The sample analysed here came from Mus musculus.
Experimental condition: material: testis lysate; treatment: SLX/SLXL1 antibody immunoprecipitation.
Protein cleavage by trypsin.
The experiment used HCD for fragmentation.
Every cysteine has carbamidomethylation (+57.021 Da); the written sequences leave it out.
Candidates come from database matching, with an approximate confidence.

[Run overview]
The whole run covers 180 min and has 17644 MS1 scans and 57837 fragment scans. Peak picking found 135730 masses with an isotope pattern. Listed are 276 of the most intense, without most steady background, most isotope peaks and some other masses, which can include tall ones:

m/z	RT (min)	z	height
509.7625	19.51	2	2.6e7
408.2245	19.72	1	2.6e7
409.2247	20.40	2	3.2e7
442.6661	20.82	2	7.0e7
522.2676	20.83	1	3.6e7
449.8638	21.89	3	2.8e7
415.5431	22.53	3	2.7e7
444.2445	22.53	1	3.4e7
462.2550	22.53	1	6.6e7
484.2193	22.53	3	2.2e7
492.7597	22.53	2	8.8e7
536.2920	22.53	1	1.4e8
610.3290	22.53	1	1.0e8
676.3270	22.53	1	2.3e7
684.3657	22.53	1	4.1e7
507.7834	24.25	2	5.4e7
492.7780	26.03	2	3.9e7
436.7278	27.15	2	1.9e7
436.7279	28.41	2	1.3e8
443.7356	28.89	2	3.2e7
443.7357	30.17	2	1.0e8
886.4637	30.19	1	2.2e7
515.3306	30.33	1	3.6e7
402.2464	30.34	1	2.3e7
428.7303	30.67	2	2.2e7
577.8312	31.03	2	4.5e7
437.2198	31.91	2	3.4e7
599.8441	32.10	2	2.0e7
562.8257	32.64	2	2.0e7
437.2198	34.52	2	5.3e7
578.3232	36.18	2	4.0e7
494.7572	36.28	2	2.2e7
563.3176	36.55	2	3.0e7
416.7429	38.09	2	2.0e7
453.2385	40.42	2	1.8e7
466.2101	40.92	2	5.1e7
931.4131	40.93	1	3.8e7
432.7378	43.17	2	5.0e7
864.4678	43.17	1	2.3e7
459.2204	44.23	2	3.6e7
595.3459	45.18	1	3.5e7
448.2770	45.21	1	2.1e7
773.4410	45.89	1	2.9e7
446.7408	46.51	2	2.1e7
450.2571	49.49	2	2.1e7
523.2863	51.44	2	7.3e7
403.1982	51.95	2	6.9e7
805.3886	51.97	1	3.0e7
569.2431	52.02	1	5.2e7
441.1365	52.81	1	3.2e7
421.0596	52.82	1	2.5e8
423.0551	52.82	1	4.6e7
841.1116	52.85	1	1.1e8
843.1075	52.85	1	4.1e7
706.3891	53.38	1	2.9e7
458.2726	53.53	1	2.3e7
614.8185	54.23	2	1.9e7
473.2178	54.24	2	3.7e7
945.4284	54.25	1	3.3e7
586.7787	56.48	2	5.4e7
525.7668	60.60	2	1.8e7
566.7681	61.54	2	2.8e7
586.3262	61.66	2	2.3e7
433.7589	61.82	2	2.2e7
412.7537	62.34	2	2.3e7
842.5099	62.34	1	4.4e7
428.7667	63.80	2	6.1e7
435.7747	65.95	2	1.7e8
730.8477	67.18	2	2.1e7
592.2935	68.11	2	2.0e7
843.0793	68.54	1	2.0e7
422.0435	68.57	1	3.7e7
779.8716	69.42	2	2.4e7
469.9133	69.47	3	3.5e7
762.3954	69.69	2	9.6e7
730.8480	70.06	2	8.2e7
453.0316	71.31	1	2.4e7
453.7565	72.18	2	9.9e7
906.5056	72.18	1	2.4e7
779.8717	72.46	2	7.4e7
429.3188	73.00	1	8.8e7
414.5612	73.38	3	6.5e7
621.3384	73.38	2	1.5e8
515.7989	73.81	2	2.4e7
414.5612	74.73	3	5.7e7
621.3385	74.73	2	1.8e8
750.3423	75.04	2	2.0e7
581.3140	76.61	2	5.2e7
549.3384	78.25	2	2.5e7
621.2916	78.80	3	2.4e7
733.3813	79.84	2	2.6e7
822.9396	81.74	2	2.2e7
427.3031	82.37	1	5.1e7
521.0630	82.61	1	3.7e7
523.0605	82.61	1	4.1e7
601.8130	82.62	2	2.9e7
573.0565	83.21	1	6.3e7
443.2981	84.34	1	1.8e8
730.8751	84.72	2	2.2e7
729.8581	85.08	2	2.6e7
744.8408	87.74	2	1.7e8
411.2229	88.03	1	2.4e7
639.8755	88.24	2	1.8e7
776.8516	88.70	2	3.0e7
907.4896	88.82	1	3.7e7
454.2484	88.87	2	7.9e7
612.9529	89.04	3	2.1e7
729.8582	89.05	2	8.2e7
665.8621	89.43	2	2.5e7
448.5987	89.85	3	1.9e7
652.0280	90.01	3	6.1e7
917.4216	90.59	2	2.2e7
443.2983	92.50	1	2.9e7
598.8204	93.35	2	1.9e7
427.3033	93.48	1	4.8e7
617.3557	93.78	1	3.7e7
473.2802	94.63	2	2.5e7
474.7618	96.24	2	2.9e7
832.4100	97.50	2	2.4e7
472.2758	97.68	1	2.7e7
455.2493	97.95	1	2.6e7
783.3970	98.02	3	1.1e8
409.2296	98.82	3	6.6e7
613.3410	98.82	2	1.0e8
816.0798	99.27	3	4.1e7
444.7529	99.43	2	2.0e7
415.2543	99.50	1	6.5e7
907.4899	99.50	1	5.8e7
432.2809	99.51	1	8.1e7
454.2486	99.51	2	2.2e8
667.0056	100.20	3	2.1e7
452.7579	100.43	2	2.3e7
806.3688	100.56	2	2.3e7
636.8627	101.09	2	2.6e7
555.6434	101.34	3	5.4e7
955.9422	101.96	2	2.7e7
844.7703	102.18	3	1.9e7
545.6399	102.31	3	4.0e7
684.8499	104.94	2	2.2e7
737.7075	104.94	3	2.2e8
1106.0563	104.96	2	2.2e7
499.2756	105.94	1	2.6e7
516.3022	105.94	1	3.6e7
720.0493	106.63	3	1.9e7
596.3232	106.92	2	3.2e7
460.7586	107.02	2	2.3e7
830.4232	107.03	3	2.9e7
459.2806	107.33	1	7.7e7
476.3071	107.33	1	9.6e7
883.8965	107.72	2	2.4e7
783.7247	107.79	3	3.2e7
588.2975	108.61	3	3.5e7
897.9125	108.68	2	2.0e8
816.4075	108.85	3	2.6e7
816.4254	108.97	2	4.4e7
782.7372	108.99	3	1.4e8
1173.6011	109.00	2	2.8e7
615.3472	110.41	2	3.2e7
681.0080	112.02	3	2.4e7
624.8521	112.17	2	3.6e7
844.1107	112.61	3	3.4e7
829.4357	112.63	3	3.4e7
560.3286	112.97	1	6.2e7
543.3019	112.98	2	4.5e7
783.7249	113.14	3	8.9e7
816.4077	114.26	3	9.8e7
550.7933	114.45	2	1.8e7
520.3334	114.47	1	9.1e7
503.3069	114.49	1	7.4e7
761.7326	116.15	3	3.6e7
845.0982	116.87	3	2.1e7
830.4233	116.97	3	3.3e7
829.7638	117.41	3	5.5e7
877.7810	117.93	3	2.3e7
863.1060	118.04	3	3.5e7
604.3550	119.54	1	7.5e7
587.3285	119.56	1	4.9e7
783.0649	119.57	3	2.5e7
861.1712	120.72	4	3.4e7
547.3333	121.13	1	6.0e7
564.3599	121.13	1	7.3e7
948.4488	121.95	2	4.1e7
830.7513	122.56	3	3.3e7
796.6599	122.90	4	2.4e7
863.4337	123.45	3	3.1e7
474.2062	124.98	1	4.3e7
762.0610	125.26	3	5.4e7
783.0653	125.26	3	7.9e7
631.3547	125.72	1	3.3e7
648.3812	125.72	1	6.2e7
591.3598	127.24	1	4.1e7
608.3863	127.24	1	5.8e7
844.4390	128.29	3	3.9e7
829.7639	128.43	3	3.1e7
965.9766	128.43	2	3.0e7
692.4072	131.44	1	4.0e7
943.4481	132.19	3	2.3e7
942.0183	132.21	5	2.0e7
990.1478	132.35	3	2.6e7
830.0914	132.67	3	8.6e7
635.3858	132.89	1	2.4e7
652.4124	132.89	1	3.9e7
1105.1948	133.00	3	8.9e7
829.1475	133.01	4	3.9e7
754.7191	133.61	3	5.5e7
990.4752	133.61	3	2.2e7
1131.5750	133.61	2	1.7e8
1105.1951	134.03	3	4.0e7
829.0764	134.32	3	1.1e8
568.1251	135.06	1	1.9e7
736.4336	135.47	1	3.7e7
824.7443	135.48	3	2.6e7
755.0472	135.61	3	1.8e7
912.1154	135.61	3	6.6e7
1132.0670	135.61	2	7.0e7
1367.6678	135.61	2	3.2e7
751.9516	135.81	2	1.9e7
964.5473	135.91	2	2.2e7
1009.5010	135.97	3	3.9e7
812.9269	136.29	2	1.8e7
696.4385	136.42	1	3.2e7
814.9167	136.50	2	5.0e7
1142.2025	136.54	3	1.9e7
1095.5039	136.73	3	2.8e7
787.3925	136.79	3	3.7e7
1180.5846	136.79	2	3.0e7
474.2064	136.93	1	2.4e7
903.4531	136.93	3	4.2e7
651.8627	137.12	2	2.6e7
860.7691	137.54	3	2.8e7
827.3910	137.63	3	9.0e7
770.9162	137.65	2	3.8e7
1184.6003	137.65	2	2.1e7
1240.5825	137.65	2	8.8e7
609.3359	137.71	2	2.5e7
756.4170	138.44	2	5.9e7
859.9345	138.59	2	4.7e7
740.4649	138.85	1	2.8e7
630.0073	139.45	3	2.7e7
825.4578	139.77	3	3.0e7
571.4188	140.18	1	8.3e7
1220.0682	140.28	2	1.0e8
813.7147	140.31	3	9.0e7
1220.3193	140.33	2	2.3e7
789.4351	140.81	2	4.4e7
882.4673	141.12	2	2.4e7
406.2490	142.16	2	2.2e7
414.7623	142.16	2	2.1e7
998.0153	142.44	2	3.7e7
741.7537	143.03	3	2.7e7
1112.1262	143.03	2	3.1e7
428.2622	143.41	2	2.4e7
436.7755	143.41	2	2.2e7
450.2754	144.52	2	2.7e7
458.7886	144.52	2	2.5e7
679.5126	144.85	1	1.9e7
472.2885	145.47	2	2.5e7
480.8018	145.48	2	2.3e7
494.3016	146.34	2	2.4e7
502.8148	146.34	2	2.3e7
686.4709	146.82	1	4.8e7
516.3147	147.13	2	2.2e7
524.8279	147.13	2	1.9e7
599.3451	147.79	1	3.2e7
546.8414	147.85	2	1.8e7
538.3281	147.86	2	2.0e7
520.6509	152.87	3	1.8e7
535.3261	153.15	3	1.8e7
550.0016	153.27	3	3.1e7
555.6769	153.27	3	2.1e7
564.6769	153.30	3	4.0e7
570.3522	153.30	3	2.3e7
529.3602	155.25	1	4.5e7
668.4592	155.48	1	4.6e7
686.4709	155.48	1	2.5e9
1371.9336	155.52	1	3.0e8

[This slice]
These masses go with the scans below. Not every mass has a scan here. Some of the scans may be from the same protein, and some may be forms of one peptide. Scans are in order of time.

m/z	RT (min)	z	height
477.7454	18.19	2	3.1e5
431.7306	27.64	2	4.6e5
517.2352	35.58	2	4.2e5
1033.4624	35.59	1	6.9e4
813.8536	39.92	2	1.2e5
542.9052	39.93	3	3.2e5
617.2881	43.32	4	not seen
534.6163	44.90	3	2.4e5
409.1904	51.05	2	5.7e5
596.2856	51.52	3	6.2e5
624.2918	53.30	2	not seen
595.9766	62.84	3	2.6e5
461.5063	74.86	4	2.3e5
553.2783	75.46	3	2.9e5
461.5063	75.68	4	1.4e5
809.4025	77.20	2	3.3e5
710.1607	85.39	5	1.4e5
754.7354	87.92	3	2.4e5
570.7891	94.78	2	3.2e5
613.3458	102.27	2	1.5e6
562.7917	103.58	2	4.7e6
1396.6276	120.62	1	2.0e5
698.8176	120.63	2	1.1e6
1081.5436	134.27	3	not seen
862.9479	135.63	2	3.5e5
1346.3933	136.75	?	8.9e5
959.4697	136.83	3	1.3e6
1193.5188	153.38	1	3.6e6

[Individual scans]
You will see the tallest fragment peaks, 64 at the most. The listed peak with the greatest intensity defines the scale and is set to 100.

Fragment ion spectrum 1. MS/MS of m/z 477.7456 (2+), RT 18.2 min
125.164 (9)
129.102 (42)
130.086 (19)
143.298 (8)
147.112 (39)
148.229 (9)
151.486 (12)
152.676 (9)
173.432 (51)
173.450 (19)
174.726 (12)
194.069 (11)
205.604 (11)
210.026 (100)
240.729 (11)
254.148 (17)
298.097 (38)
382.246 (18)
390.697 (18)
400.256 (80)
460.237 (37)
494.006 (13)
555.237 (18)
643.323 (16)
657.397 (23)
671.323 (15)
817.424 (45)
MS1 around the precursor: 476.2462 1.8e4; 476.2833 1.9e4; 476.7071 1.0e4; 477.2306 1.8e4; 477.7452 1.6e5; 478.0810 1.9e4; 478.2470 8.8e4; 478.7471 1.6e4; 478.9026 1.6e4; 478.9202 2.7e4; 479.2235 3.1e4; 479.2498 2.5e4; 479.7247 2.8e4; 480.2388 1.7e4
Candidate peptides:
1. HCEKPGVK (secure)
Protein: RIKEN cDNA 1700010I14 gene (1700010I14Rik, A0A3B2W887)
Ions assigned: y1-H2O (129.102) | y1-NH3 (130.086) | y1 (147.112) | int(PGV) (254.148) | b2 (298.097) | y4-H2O (382.246) | y4 (400.256) | b4 (555.237) | y6 (657.397) | y7 (817.424)

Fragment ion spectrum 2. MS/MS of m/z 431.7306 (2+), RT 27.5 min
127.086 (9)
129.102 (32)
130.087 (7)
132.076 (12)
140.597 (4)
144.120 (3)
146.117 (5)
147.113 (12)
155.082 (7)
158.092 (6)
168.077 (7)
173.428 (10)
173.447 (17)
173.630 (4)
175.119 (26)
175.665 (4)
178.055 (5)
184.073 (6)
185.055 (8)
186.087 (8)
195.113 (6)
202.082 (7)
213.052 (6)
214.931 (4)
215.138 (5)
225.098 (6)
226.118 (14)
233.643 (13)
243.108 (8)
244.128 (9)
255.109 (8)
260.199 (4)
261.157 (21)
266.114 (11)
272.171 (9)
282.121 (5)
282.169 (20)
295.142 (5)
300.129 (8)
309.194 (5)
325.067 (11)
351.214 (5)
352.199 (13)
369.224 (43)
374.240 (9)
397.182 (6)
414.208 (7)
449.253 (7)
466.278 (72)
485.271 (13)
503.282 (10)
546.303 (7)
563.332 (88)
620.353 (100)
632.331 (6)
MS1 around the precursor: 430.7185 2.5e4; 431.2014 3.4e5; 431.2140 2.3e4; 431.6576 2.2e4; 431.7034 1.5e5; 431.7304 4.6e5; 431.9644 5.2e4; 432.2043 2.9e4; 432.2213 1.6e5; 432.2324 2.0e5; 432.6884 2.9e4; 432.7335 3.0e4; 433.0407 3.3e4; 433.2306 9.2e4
Candidate peptides:
1. GGQGPPPPR (secure)
Protein: Protein PRRC2A (Prrc2a, Q7TSC1)
Ions assigned: int(GP-CO) (127.086) | int(GP) (155.082) | y1-NH3 (158.092) | y1 (175.119) | int(GQ) (186.087) | int(PP) (195.113) | b3-H2O (225.098) | y4 2+ (233.643) | b3 (243.108) | y2 (272.171) | b4-H2O (282.121) | y5 2+ (282.169) | b4 (300.129) | y3-H2O (351.214) | y3-NH3 (352.199) | y3 (369.224) | b5 (397.182) | y4-NH3 (449.253) | y4 (466.278) | y5-NH3 (546.303) | y5 (563.332) | y6 (620.353)

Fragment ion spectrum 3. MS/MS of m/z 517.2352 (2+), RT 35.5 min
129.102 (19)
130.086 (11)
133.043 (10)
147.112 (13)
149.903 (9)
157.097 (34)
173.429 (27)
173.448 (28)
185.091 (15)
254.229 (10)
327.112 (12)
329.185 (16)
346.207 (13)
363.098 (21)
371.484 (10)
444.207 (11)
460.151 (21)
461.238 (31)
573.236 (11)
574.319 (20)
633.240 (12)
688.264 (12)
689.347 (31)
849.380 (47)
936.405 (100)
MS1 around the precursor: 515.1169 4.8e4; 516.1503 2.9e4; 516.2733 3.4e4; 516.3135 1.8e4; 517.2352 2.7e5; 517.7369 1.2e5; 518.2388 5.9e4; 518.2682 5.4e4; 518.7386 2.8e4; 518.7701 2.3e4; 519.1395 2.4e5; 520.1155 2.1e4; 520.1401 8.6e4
Candidate peptides:
1. PSCDIDQAK (secure)
Protein: RIKEN cDNA 1700010I14 gene (1700010I14Rik, A0A3B2W887)
Ions assigned: y1-H2O (129.102) | y1-NH3 (130.086) | immonium C(cam) (133.043) | y1 (147.112) | a2 (157.097) | b2 (185.091) | b3-H2O (327.112) | y3-NH3 (329.185) | y3 (346.207) | int(SCD) (363.098) | y4-NH3 (444.207) | b4 (460.151) | y4 (461.238) | b5 (573.236) | y5 (574.319) | b6 (688.264) | y6 (689.347) | y7 (849.380) | y8 (936.405)

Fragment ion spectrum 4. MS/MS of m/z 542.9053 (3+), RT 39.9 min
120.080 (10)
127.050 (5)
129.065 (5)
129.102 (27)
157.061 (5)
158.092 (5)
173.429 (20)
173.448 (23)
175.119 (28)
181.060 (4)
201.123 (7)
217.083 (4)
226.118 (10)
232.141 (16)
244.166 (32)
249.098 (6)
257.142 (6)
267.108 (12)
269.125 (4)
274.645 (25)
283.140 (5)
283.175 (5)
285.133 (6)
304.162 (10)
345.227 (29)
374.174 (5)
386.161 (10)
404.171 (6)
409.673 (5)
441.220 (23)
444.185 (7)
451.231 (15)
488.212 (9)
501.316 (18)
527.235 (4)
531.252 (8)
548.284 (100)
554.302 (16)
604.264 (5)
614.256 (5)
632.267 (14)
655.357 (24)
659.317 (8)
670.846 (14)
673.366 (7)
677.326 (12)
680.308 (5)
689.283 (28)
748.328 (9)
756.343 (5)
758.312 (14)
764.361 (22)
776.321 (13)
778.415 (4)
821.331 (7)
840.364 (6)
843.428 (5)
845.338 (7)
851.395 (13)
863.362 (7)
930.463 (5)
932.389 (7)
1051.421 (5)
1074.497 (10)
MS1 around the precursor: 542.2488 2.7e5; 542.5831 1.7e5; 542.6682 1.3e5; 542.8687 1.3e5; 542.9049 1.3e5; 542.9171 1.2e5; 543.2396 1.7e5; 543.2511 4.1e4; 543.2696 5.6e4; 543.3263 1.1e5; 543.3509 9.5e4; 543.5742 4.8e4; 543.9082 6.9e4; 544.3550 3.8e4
Candidate peptides:
1. ERSDSGGSSSEPFER (secure)
Protein: Protein PRRC2A (Prrc2a, Q7TSC1)
Ions assigned: immonium F (120.080) | y1-NH3 (158.092) | y1 (175.119) | int(SE) (217.083) | y3 2+ (226.118) | b2-NH3 (269.125) | y4 2+ (274.645) | y2 (304.162) | y6-NH3 2+ (374.174) | y3 (451.231) | b4 (488.212) | y4-NH3 (531.252) | y4 (548.284) | b6-H2O (614.256) | b6 (632.267) | y5-H2O (659.317) | y5 (677.326) | b7 (689.283) | a8 (748.328) | b8-H2O (758.312) | y6 (764.361) | b8 (776.321) | b9-H2O (845.338) | y7 (851.395) | b9 (863.362)

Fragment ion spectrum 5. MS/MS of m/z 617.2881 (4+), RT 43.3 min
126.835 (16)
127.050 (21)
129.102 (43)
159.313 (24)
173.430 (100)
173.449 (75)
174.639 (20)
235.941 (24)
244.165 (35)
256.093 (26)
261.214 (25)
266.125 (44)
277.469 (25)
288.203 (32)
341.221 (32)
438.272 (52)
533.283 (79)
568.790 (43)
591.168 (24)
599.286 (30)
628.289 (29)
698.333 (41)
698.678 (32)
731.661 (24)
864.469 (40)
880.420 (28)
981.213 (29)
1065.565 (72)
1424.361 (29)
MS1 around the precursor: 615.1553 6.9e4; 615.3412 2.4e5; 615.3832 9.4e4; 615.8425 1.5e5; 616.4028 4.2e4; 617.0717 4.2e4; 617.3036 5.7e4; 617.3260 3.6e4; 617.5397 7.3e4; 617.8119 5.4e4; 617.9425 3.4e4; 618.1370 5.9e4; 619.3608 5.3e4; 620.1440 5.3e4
Candidate peptides:
1. GSETGSETHESDLAPSDKEAPPPK (uncertain)
Protein: Protein PRRC2A (Prrc2a, Q7TSC1), if the peptide is right
Ions assigned: b2-H2O (127.050) | y1-H2O (129.102) | y2 (244.165) | b3-H2O (256.093) | y3 (341.221) | y4 (438.272) | y10 2+ (533.283) | y11 2+ (568.790) | y10 (1065.565)

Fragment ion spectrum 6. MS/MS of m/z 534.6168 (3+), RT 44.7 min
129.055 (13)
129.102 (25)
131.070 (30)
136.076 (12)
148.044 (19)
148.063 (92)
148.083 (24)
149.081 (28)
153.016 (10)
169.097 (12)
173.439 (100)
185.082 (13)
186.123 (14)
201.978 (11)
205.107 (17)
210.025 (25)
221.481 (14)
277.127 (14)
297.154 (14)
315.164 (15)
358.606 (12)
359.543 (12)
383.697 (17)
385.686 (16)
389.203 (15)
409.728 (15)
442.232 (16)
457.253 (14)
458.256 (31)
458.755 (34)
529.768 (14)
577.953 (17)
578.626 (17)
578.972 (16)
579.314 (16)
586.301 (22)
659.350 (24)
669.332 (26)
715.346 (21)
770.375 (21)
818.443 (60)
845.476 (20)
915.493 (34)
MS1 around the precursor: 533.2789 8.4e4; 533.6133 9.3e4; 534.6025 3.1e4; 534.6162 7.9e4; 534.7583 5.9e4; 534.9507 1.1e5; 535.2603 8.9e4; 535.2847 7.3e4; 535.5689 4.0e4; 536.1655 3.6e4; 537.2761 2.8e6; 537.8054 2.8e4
Candidate peptides:
1. RGDKETPPAALMTSK (probable)
Protein: Protein PRRC2A (Prrc2a, Q7TSC1)
Ions assigned: y1-H2O (129.102) | b7-H2O 2+ (383.697) | y8 2+ (409.728) | b4 (457.253) | y9 2+ (458.256) | y9 2+ isotope (458.755) | y5 (579.314) | b5 (586.301) | b6-H2O (669.332) | y8 (818.443) | y9 (915.493)

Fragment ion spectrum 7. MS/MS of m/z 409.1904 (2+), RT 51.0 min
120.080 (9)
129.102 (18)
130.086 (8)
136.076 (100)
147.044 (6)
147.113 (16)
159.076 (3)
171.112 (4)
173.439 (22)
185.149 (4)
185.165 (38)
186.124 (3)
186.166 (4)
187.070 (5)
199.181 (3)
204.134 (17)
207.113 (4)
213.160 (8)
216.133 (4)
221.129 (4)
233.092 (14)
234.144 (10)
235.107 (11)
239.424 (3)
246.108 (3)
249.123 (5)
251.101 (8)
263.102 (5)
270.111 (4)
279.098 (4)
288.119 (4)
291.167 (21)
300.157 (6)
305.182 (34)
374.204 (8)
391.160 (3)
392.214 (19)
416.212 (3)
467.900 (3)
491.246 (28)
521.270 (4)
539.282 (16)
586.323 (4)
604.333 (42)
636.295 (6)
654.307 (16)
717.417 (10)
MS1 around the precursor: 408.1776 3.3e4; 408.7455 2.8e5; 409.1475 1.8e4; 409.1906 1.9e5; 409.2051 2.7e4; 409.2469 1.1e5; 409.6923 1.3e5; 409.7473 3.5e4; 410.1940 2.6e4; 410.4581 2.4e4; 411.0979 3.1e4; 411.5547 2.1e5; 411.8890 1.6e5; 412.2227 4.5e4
Candidate peptides:
1. YDFTGSK (secure)
Protein: RIKEN cDNA 1700010I14 gene (1700010I14Rik, A0A3B2W887)
Ions assigned: immonium F (120.080) | y1-H2O (129.102) | y1-NH3 (130.086) | immonium Y (136.076) | y1 (147.113) | int(TG) (159.076) | y2-H2O (216.133) | int(FT-CO) (221.129) | y2 (234.144) | int(DF-CO) (235.107) | int(TGS) (246.108) | int(FT) (249.123) | a2 (251.101) | int(DF) (263.102) | b2 (279.098) | y3 (291.167) | y4-H2O (374.204) | y4 (392.214) | y5-H2O (521.270) | y5 (539.282) | y6-H2O (636.295) | y6 (654.307)

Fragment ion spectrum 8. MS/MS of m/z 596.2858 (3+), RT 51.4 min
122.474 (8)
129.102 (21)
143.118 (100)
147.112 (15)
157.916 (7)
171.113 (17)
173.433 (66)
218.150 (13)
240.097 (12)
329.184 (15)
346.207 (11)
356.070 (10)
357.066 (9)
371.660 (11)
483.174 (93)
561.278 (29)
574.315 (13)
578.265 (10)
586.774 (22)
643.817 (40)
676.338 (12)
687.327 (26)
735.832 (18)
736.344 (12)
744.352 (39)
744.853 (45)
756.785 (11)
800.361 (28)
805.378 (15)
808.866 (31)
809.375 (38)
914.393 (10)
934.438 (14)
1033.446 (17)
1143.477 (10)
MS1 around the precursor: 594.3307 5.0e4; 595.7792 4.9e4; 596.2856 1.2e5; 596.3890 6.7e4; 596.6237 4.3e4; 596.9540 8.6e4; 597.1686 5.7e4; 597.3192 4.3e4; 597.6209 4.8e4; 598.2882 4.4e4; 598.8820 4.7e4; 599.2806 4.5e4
Relative to scan 3, this peptide measures about 753.38 Da heavier. Shared peaks include that scan's y1, y3 and y5.
Candidate peptides:
1. GLENSPRPSCDIDQAK (secure)
Protein: RIKEN cDNA 1700010I14 gene (1700010I14Rik, A0A3B2W887)
Ions assigned: y1-H2O (129.102) | a2 (143.118) | y1 (147.112) | b2 (171.113) | y2 (218.150) | y3-NH3 (329.184) | y3 (346.207) | y5 (574.315) | y10-NH3 2+ (586.774) | y11 2+ (643.817) | y12 2+ (687.327) | y13-NH3 2+ (735.832) | y13 2+ (744.352) | y13 2+ isotope (744.853) | y14-NH3 2+ (800.361) | y14 2+ (808.866) | y9 (1033.446)

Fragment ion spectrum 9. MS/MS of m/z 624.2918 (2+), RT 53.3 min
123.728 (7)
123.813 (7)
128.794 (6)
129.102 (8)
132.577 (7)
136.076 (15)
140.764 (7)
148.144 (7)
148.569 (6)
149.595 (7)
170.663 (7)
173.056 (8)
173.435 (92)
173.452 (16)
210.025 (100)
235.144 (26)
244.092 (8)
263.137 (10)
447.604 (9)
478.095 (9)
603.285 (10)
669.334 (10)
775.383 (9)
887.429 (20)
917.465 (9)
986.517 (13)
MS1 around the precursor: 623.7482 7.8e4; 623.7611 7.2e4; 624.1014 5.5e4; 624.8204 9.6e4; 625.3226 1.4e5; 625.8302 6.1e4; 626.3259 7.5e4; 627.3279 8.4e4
Candidate peptides:
1. DGASAALQEEEK (probable)
Protein: RIKEN cDNA 1700010I14 gene (1700010I14Rik, A0A3B2W887)
Ions assigned: y1-H2O (129.102) | b2 (173.056) | b3 (244.092) | y6 (775.383) | y8 (917.465)

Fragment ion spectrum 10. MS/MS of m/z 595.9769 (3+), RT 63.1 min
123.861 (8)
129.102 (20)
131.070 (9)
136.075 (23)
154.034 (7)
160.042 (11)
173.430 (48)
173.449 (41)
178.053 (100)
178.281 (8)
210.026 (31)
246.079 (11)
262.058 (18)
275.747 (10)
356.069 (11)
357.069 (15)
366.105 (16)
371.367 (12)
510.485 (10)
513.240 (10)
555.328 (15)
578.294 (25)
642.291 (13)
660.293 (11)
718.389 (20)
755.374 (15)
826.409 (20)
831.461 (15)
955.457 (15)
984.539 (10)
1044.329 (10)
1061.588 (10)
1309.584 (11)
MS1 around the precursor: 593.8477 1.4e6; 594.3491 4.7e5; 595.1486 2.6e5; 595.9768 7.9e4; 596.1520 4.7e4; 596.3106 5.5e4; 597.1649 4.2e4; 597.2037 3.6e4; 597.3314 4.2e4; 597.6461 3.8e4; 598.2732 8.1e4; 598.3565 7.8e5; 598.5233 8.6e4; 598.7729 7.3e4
Candidate peptides:
1. KVQQAYLEALEHNDK (secure)
Protein: RIKEN cDNA 1700010I14 gene (1700010I14Rik, A0A3B2W887)
Ions assigned: y1-H2O (129.102) | immonium Y (136.075) | y4 (513.240) | b5 (555.328) | y5 (642.291) | b6 (718.389) | y6 (755.374) | y7 (826.409) | b7 (831.461) | y8 (955.457)

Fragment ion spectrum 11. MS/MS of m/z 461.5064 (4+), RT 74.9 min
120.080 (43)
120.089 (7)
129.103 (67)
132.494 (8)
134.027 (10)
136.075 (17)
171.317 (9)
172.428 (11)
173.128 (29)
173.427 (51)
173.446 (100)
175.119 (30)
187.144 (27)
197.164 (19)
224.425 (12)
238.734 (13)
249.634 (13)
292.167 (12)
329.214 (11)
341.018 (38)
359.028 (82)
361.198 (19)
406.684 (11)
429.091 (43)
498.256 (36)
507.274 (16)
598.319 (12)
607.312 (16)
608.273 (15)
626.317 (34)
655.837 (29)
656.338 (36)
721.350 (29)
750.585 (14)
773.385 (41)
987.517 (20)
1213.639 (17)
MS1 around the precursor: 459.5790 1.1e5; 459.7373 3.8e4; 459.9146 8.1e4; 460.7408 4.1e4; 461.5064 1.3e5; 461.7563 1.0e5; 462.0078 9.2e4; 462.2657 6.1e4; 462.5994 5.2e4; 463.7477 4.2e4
Candidate peptides:
1. KLYKPPETIFQHWR (secure)
Protein: RIKEN cDNA 1700010I14 gene (1700010I14Rik, A0A3B2W887)
Ions assigned: immonium F (120.080) | immonium Y (136.075) | y1 (175.119) | y3 2+ (249.634) | y2 (361.198) | y3 (498.256) | y9 2+ (607.312) | y4 (626.317) | y10 2+ (655.837) | y10 2+ isotope (656.338) | y5 (773.385) | y7 (987.517)

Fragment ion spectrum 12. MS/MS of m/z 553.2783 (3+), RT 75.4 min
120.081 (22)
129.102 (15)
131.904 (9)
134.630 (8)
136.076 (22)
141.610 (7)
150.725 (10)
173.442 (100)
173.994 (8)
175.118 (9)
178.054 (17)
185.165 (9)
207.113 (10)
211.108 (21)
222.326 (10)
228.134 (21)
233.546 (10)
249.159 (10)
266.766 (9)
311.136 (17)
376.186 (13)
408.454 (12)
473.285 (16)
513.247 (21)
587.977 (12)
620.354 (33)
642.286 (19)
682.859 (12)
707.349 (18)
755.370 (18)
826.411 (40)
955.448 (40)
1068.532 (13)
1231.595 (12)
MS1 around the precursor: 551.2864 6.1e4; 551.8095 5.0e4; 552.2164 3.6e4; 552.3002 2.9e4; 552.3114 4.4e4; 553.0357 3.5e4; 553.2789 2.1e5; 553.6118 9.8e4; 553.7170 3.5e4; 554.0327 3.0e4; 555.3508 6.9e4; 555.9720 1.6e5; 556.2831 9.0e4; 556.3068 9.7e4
Compared with scan 10, the neutral mass is about 128.10 Da lighter. Recurring here: that scan's y4, y5, y6, y7 and y8.
Candidate peptides:
1. VQQAYLEALEHNDK (secure)
Protein: RIKEN cDNA 1700010I14 gene (1700010I14Rik, A0A3B2W887)
Ions assigned: y1-H2O (129.102) | immonium Y (136.076) | b2-NH3 (211.108) | b2 (228.134) | y3 (376.186) | y4 (513.247) | y5 (642.286) | y12-NH3 2+ (707.349) | y6 (755.370) | y7 (826.411) | y8 (955.448) | y9 (1068.532) | y10 (1231.595)

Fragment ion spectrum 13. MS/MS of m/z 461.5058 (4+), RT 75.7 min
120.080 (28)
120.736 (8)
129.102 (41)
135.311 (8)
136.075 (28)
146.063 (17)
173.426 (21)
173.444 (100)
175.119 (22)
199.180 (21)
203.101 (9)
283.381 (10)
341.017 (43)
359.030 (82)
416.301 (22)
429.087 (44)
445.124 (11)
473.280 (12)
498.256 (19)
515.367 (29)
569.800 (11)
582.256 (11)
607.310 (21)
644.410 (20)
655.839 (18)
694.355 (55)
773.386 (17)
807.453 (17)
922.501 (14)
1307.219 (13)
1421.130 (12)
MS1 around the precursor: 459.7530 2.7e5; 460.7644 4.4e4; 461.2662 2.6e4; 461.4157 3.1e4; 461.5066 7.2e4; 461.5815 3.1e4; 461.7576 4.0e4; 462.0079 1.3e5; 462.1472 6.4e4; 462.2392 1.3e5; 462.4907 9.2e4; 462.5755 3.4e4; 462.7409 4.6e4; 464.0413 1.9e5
The same precursor as scan 11. Recurring here: that scan's y1, y3, y5, y9 2+ and y10 2+.
Candidate peptides:
1. KLYKPPETIFQHWR (probable)
Protein: RIKEN cDNA 1700010I14 gene (1700010I14Rik, A0A3B2W887)
Ions assigned: immonium F (120.080) | immonium Y (136.075) | y1 (175.119) | y3 (498.256) | y9 2+ (607.310) | y10 2+ (655.839) | y5 (773.386)

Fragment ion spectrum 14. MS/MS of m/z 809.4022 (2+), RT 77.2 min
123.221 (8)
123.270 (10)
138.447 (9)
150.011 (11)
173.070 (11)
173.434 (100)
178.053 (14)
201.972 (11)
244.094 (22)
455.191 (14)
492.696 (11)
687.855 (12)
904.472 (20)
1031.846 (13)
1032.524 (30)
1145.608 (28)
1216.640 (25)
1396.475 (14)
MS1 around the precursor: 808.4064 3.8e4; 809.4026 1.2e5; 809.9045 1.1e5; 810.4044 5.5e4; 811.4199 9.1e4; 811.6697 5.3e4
Candidate peptides:
1. DGASAALQEEEKELK (probable)
Protein: RIKEN cDNA 1700010I14 gene (1700010I14Rik, A0A3B2W887)
Ions assigned: b3 (244.094) | b6-H2O (455.191) | y12 2+ (687.855) | y7 (904.472) | y8 (1032.524) | y9 (1145.608) | y10 (1216.640)

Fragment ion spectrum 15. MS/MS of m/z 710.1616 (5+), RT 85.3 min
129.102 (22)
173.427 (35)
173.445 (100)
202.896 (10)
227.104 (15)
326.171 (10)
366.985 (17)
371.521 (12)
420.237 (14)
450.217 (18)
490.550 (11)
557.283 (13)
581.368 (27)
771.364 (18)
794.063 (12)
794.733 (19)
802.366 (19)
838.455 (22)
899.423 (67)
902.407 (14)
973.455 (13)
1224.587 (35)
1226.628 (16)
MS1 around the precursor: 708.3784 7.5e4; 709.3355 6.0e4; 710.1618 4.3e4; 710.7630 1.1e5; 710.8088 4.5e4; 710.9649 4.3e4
Candidate peptides:
1. KPELLQEETVPASHSSGFLGSKPEVPGPQEESR (uncertain)
Protein: Protein PRRC2A (Prrc2a, Q7TSC1), if the peptide is right
Ions assigned: int(PEV) (326.171) | y8 2+ (450.217) | b5 (581.368) | y23 3+ (794.063) | y7 (802.366) | b7 (838.455) | y8 (899.423) | y11 (1224.587)

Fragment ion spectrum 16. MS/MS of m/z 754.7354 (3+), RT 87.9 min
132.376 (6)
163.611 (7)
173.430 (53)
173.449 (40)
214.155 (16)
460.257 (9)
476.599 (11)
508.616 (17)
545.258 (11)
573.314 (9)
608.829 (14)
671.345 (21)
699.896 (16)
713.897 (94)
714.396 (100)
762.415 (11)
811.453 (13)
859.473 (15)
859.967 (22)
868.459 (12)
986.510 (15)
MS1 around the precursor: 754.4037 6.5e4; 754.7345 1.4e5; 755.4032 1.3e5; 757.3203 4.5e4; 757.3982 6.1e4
Candidate peptides:
1. SRPPEERPPGLPLPPPPPSSSA (uncertain)
Protein: Protein PRRC2A (Prrc2a, Q7TSC1), if the peptide is right
Ions assigned: y6 (545.258) | b11 2+ (608.829) | b13 2+ (713.897) | b13 2+ isotope (714.396) | b14 2+ (762.415) | b16 2+ (859.473) | b16 2+ isotope (859.967)

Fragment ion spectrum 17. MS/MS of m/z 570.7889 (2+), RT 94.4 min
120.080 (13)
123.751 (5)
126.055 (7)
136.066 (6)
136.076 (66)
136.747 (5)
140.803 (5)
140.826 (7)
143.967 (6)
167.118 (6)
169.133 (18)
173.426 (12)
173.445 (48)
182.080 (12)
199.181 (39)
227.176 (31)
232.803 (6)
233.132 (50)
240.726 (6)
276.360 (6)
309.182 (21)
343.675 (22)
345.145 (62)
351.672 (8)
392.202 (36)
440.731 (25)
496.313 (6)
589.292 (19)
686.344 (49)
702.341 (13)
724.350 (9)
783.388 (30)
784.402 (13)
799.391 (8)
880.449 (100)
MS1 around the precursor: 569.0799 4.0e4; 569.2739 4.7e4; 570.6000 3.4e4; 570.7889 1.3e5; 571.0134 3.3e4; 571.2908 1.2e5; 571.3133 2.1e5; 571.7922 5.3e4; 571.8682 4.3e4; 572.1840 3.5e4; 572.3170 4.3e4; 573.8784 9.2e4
Candidate peptides:
1. M(+15.99)LPPPPMWR (secure)
Protein: RNA-binding protein with serine-rich domain 1 (Rnps1, Q99M28)
Ions assigned: a2 (233.132) | y5 2+ (343.675) | y6 2+ (392.202) | y7 2+ (440.731) | y4 (589.292) | y5 (686.344) | y7 (880.449)

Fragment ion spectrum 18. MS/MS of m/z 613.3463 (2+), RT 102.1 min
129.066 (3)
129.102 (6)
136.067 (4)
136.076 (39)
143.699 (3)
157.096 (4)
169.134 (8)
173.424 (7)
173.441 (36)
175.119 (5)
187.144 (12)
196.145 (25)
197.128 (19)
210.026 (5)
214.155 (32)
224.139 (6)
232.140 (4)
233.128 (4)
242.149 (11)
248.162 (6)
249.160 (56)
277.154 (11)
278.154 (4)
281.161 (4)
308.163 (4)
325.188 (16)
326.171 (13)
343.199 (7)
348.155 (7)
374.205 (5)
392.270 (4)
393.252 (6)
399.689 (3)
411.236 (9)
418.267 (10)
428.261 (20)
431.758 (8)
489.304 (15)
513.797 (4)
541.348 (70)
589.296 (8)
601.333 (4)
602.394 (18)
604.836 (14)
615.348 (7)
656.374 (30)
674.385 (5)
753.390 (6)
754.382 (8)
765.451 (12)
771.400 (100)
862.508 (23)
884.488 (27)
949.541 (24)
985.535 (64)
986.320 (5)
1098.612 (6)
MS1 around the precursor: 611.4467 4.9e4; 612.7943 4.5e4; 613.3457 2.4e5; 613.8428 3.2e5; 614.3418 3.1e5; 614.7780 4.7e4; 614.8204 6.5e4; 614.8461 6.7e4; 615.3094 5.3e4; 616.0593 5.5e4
Candidate peptides:
1. YISPYLAGITK (secure)
Protein: RIKEN cDNA 1700010I14 gene (1700010I14Rik, A0A3B2W887)
Ions assigned: y1-H2O (129.102) | immonium Y (136.076) | int(LAG) (242.149) | y2 (248.162) | a2 (249.160) | b2 (277.154) | int(AGIT) (343.199) | int(SPY) (348.155) | y4 (418.267) | y8 2+ (431.758) | y5 (489.304) | y6 (602.394) | precursor-NH3 2+ (604.836) | y7 (765.451) | y8 (862.508) | y9 (949.541)

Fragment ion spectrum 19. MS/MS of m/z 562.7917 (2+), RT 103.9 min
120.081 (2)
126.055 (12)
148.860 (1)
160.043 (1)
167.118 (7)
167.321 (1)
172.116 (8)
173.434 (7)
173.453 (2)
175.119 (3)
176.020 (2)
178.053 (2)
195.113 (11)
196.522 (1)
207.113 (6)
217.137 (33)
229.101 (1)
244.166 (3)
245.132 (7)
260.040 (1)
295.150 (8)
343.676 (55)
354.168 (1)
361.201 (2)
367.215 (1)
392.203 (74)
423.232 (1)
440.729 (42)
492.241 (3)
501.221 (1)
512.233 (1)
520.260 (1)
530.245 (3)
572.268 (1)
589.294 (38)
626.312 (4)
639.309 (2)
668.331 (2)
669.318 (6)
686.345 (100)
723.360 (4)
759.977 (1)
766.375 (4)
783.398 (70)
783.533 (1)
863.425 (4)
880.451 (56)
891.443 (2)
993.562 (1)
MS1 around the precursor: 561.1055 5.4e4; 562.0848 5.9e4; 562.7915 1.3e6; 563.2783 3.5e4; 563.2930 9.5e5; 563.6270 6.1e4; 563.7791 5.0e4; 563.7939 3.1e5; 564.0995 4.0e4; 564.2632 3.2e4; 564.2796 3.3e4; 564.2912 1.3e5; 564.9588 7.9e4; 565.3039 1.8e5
Relative to scan 17, this peptide measures about 15.99 Da lighter. Recurring here: that scan's y4, y5, y5 2+, y6 2+, y7 and y7 2+.
Candidate peptides:
1. MLPPPPMWR (secure)
Protein: RNA-binding protein with serine-rich domain 1 (Rnps1, Q99M28)
Ions assigned: int(PP-CO) (167.118) | y1 (175.119) | int(PP) (195.113) | a2 (217.137) | int(PM) (229.101) | b2 (245.132) | y4 2+ (295.150) | y5 2+ (343.676) | y2 (361.201) | y6 2+ (392.203) | y7 2+ (440.729) | y3 (492.241) | int(PPMW) (512.233) | int(PPPPM) (520.260) | y4-NH3 (572.268) | y4 (589.294) | y5-NH3 (669.318) | y5 (686.345) | y6-NH3 (766.375) | y6 (783.398) | y7-NH3 (863.425) | y7 (880.451)

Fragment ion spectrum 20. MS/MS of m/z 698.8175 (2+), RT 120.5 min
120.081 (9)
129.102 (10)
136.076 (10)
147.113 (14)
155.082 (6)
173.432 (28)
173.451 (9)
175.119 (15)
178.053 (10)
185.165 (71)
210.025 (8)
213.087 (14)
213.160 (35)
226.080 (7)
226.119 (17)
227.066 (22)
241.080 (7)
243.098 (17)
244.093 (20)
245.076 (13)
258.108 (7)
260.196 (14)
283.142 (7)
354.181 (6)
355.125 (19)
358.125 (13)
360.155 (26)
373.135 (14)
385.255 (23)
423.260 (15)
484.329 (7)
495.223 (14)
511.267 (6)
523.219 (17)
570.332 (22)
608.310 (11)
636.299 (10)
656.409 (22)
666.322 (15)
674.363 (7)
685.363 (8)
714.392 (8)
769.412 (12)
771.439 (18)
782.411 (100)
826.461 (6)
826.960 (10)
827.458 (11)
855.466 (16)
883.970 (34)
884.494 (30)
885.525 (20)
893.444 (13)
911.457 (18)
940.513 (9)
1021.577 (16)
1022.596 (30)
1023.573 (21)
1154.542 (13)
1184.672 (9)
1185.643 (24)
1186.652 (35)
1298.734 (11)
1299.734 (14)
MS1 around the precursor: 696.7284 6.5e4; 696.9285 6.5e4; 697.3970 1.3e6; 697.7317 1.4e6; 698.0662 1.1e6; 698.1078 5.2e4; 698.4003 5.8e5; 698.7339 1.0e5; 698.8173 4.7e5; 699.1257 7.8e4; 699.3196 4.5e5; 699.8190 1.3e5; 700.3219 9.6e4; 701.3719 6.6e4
Candidate peptides:
1. (+42.01)-AEDQEPDFYLK (secure)
Protein: RIKEN cDNA 1700010I14 gene (1700010I14Rik, A0A3B2W887)
Ions assigned: immonium F (120.081) | y1-H2O (129.102) | immonium Y (136.076) | y1 (147.113) | b2 (243.098) | y2 (260.196) | int(EDQ-H2O) (355.125) | b3 (358.125) | int(PDF) (360.155) | int(EDQ) (373.135) | y3 (423.260) | int(PDFY) (523.219) | y4 (570.332) | y5 (685.363) | y6 (782.411) | y7-H2O (893.444) | y7 (911.457) | y9 (1154.542)
Looks chimeric with: LVIGGPQQLYHLDATVPLR, 3+, precursor 697.40. Ions: y1 (175.119) | b2 (213.160) | y3 (385.255) | y4 (484.329) | y6 (656.409) | y7 (771.439) | y9 (1021.577)

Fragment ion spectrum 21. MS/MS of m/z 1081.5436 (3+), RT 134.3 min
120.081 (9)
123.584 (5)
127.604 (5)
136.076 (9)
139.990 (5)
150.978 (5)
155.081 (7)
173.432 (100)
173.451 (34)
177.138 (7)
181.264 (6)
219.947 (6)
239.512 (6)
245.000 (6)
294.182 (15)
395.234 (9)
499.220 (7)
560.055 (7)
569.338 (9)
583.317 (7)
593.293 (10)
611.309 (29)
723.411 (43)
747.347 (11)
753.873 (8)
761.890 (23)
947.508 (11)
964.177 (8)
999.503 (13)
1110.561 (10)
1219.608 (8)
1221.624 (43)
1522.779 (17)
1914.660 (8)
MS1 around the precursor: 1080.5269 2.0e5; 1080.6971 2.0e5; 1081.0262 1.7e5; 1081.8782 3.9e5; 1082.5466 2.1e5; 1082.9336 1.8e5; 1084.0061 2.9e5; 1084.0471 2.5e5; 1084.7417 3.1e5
Candidate peptides:
1. SETPPVPPPPPYLANYPGFPENGTPGPPISR (uncertain)
Protein: Protein PRRC2A (Prrc2a, Q7TSC1), if the peptide is right
Ions assigned: immonium F (120.081) | immonium Y (136.076) | int(PG) (155.081) | int(PPV) (294.182) | y5 (569.338) | b6-H2O (593.293) | b6 (611.309) | y7 (723.411) | y15 2+ (761.890) | b10 (999.503) | y23 2+ (1219.608) | y12 (1221.624) | y15 (1522.779)

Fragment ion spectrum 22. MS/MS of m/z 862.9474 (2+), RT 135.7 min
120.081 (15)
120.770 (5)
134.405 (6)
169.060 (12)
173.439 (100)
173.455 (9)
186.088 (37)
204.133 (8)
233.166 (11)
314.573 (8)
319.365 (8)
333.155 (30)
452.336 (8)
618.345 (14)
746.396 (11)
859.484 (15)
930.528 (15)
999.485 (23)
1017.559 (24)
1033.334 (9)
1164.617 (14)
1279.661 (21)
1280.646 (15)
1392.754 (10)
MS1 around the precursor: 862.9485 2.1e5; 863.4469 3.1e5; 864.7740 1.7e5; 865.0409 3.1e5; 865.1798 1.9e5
Candidate peptides:
1. GQFLDFSALQATELGK (secure)
Protein: Protein PRRC2A (Prrc2a, Q7TSC1)
Ions assigned: immonium F (120.081) | b2-NH3 (169.060) | b2 (186.088) | y2 (204.133) | b3 (333.155) | y6 (618.345) | y7 (746.396) | y8 (859.484) | y9 (930.528) | y10 (1017.559) | y11 (1164.617) | y12 (1279.661) | y13 (1392.754)

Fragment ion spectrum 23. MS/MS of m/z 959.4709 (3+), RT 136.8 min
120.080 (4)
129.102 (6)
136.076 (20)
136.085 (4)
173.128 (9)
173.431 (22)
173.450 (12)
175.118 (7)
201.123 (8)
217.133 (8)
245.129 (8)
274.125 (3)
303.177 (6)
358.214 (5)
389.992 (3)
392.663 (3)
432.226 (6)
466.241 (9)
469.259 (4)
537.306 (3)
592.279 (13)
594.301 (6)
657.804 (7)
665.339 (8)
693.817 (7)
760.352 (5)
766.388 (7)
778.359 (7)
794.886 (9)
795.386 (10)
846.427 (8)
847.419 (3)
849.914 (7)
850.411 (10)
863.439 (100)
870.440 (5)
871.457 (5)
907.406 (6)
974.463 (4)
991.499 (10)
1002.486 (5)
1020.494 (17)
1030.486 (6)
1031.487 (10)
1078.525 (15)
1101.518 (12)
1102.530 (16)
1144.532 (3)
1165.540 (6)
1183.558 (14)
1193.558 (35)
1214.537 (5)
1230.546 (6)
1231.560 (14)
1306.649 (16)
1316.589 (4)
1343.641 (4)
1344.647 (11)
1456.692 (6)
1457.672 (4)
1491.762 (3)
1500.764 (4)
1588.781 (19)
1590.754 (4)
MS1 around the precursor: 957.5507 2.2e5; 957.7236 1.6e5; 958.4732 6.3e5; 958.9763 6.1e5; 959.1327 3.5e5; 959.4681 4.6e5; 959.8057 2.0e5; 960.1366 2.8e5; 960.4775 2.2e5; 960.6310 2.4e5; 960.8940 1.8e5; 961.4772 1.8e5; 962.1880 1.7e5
Candidate peptides:
1. EIKDEYELYMAALLDSQPTAQYQR picked at isotope +1 (secure)
Protein: RIKEN cDNA 1700010I14 gene (1700010I14Rik, A0A3B2W887)
Ions assigned: immonium Y (136.076) | y1 (175.118) | int(MAA) (274.125) | y2 (303.177) | y7 2+ (432.226) | y3 (466.241) | b9 2+ (592.279) | y4 (594.301) | b10 2+ (657.804) | y5 (665.339) | b6-H2O (760.352) | y6 (766.388) | b6 (778.359) | y7-NH3 (846.427) | y7 (863.439) | b7 (907.406) | y8-NH3 (974.463) | y8 (991.499) | b8-H2O (1002.486) | b8 (1020.494) | y9 (1078.525) | b9-H2O (1165.540) | b9 (1183.558) | y10 (1193.558) | y11 (1306.649) | b12 (1456.692)

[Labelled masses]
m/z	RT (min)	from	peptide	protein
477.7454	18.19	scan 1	HCEKPGVK	RIKEN cDNA 1700010I14 gene (A0A3B2W887)
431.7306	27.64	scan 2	GGQGPPPPR	Prrc2a
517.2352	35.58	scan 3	PSCDIDQAK	RIKEN cDNA 1700010I14 gene (A0A3B2W887)
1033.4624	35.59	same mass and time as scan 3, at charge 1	PSCDIDQAK	RIKEN cDNA 1700010I14 gene (A0A3B2W887)
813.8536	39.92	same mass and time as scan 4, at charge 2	ERSDSGGSSSEPFER	Prrc2a
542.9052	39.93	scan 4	ERSDSGGSSSEPFER	Prrc2a
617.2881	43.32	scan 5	GSETGSETHESDLAPSDKEAPPPK (uncertain)	Prrc2a, if the peptide is right
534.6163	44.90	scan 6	RGDKETPPAALMTSK	Prrc2a
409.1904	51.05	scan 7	YDFTGSK	RIKEN cDNA 1700010I14 gene (A0A3B2W887)
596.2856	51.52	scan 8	GLENSPRPSCDIDQAK	RIKEN cDNA 1700010I14 gene (A0A3B2W887)
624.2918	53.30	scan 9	DGASAALQEEEK	RIKEN cDNA 1700010I14 gene (A0A3B2W887)
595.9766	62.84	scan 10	KVQQAYLEALEHNDK	RIKEN cDNA 1700010I14 gene (A0A3B2W887)
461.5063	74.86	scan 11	KLYKPPETIFQHWR	RIKEN cDNA 1700010I14 gene (A0A3B2W887)
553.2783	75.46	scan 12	VQQAYLEALEHNDK	RIKEN cDNA 1700010I14 gene (A0A3B2W887)
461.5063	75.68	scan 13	KLYKPPETIFQHWR	RIKEN cDNA 1700010I14 gene (A0A3B2W887)
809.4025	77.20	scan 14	DGASAALQEEEKELK	RIKEN cDNA 1700010I14 gene (A0A3B2W887)
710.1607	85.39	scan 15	KPELLQEETVPASHSSGFLGSKPEVPGPQEESR (uncertain)	Prrc2a, if the peptide is right
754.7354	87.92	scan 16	SRPPEERPPGLPLPPPPPSSSA (uncertain)	Prrc2a, if the peptide is right
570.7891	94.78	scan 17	M(+15.99)LPPPPMWR	Rnps1
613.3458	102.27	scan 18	YISPYLAGITK	RIKEN cDNA 1700010I14 gene (A0A3B2W887)
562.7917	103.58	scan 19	MLPPPPMWR	Rnps1
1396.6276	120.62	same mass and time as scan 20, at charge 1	(+42.01)-AEDQEPDFYLK	RIKEN cDNA 1700010I14 gene (A0A3B2W887)
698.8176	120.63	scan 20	(+42.01)-AEDQEPDFYLK	RIKEN cDNA 1700010I14 gene (A0A3B2W887)
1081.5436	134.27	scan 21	SETPPVPPPPPYLANYPGFPENGTPGPPISR (uncertain)	Prrc2a, if the peptide is right
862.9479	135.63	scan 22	GQFLDFSALQATELGK	Prrc2a
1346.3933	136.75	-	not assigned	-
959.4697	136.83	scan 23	EIKDEYELYMAALLDSQPTAQYQR picked at isotope +1	RIKEN cDNA 1700010I14 gene (A0A3B2W887)
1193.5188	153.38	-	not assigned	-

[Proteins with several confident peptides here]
- Scans 1, 3, 7, 8, 9, 10, 11, 12, 13, 14, 18, 20 and 23: 12 peptides of RIKEN cDNA 1700010I14 gene (1700010I14Rik, A0A3B2W887). These scans cover residues 21-31, 34-41, 73-86, 153-167, 213-223, 246-252, 302-325, 332-347 and 352-366 of its 512 residues.
- Scans 2, 4, 6 and 22: 4 peptides of Protein PRRC2A (Prrc2a, Q7TSC1). These scans cover residues 757-771, 908-916, 1331-1345 and 1900-1915 of its 2158 residues. Scans 5, 15, 16 and 21 may belong here too.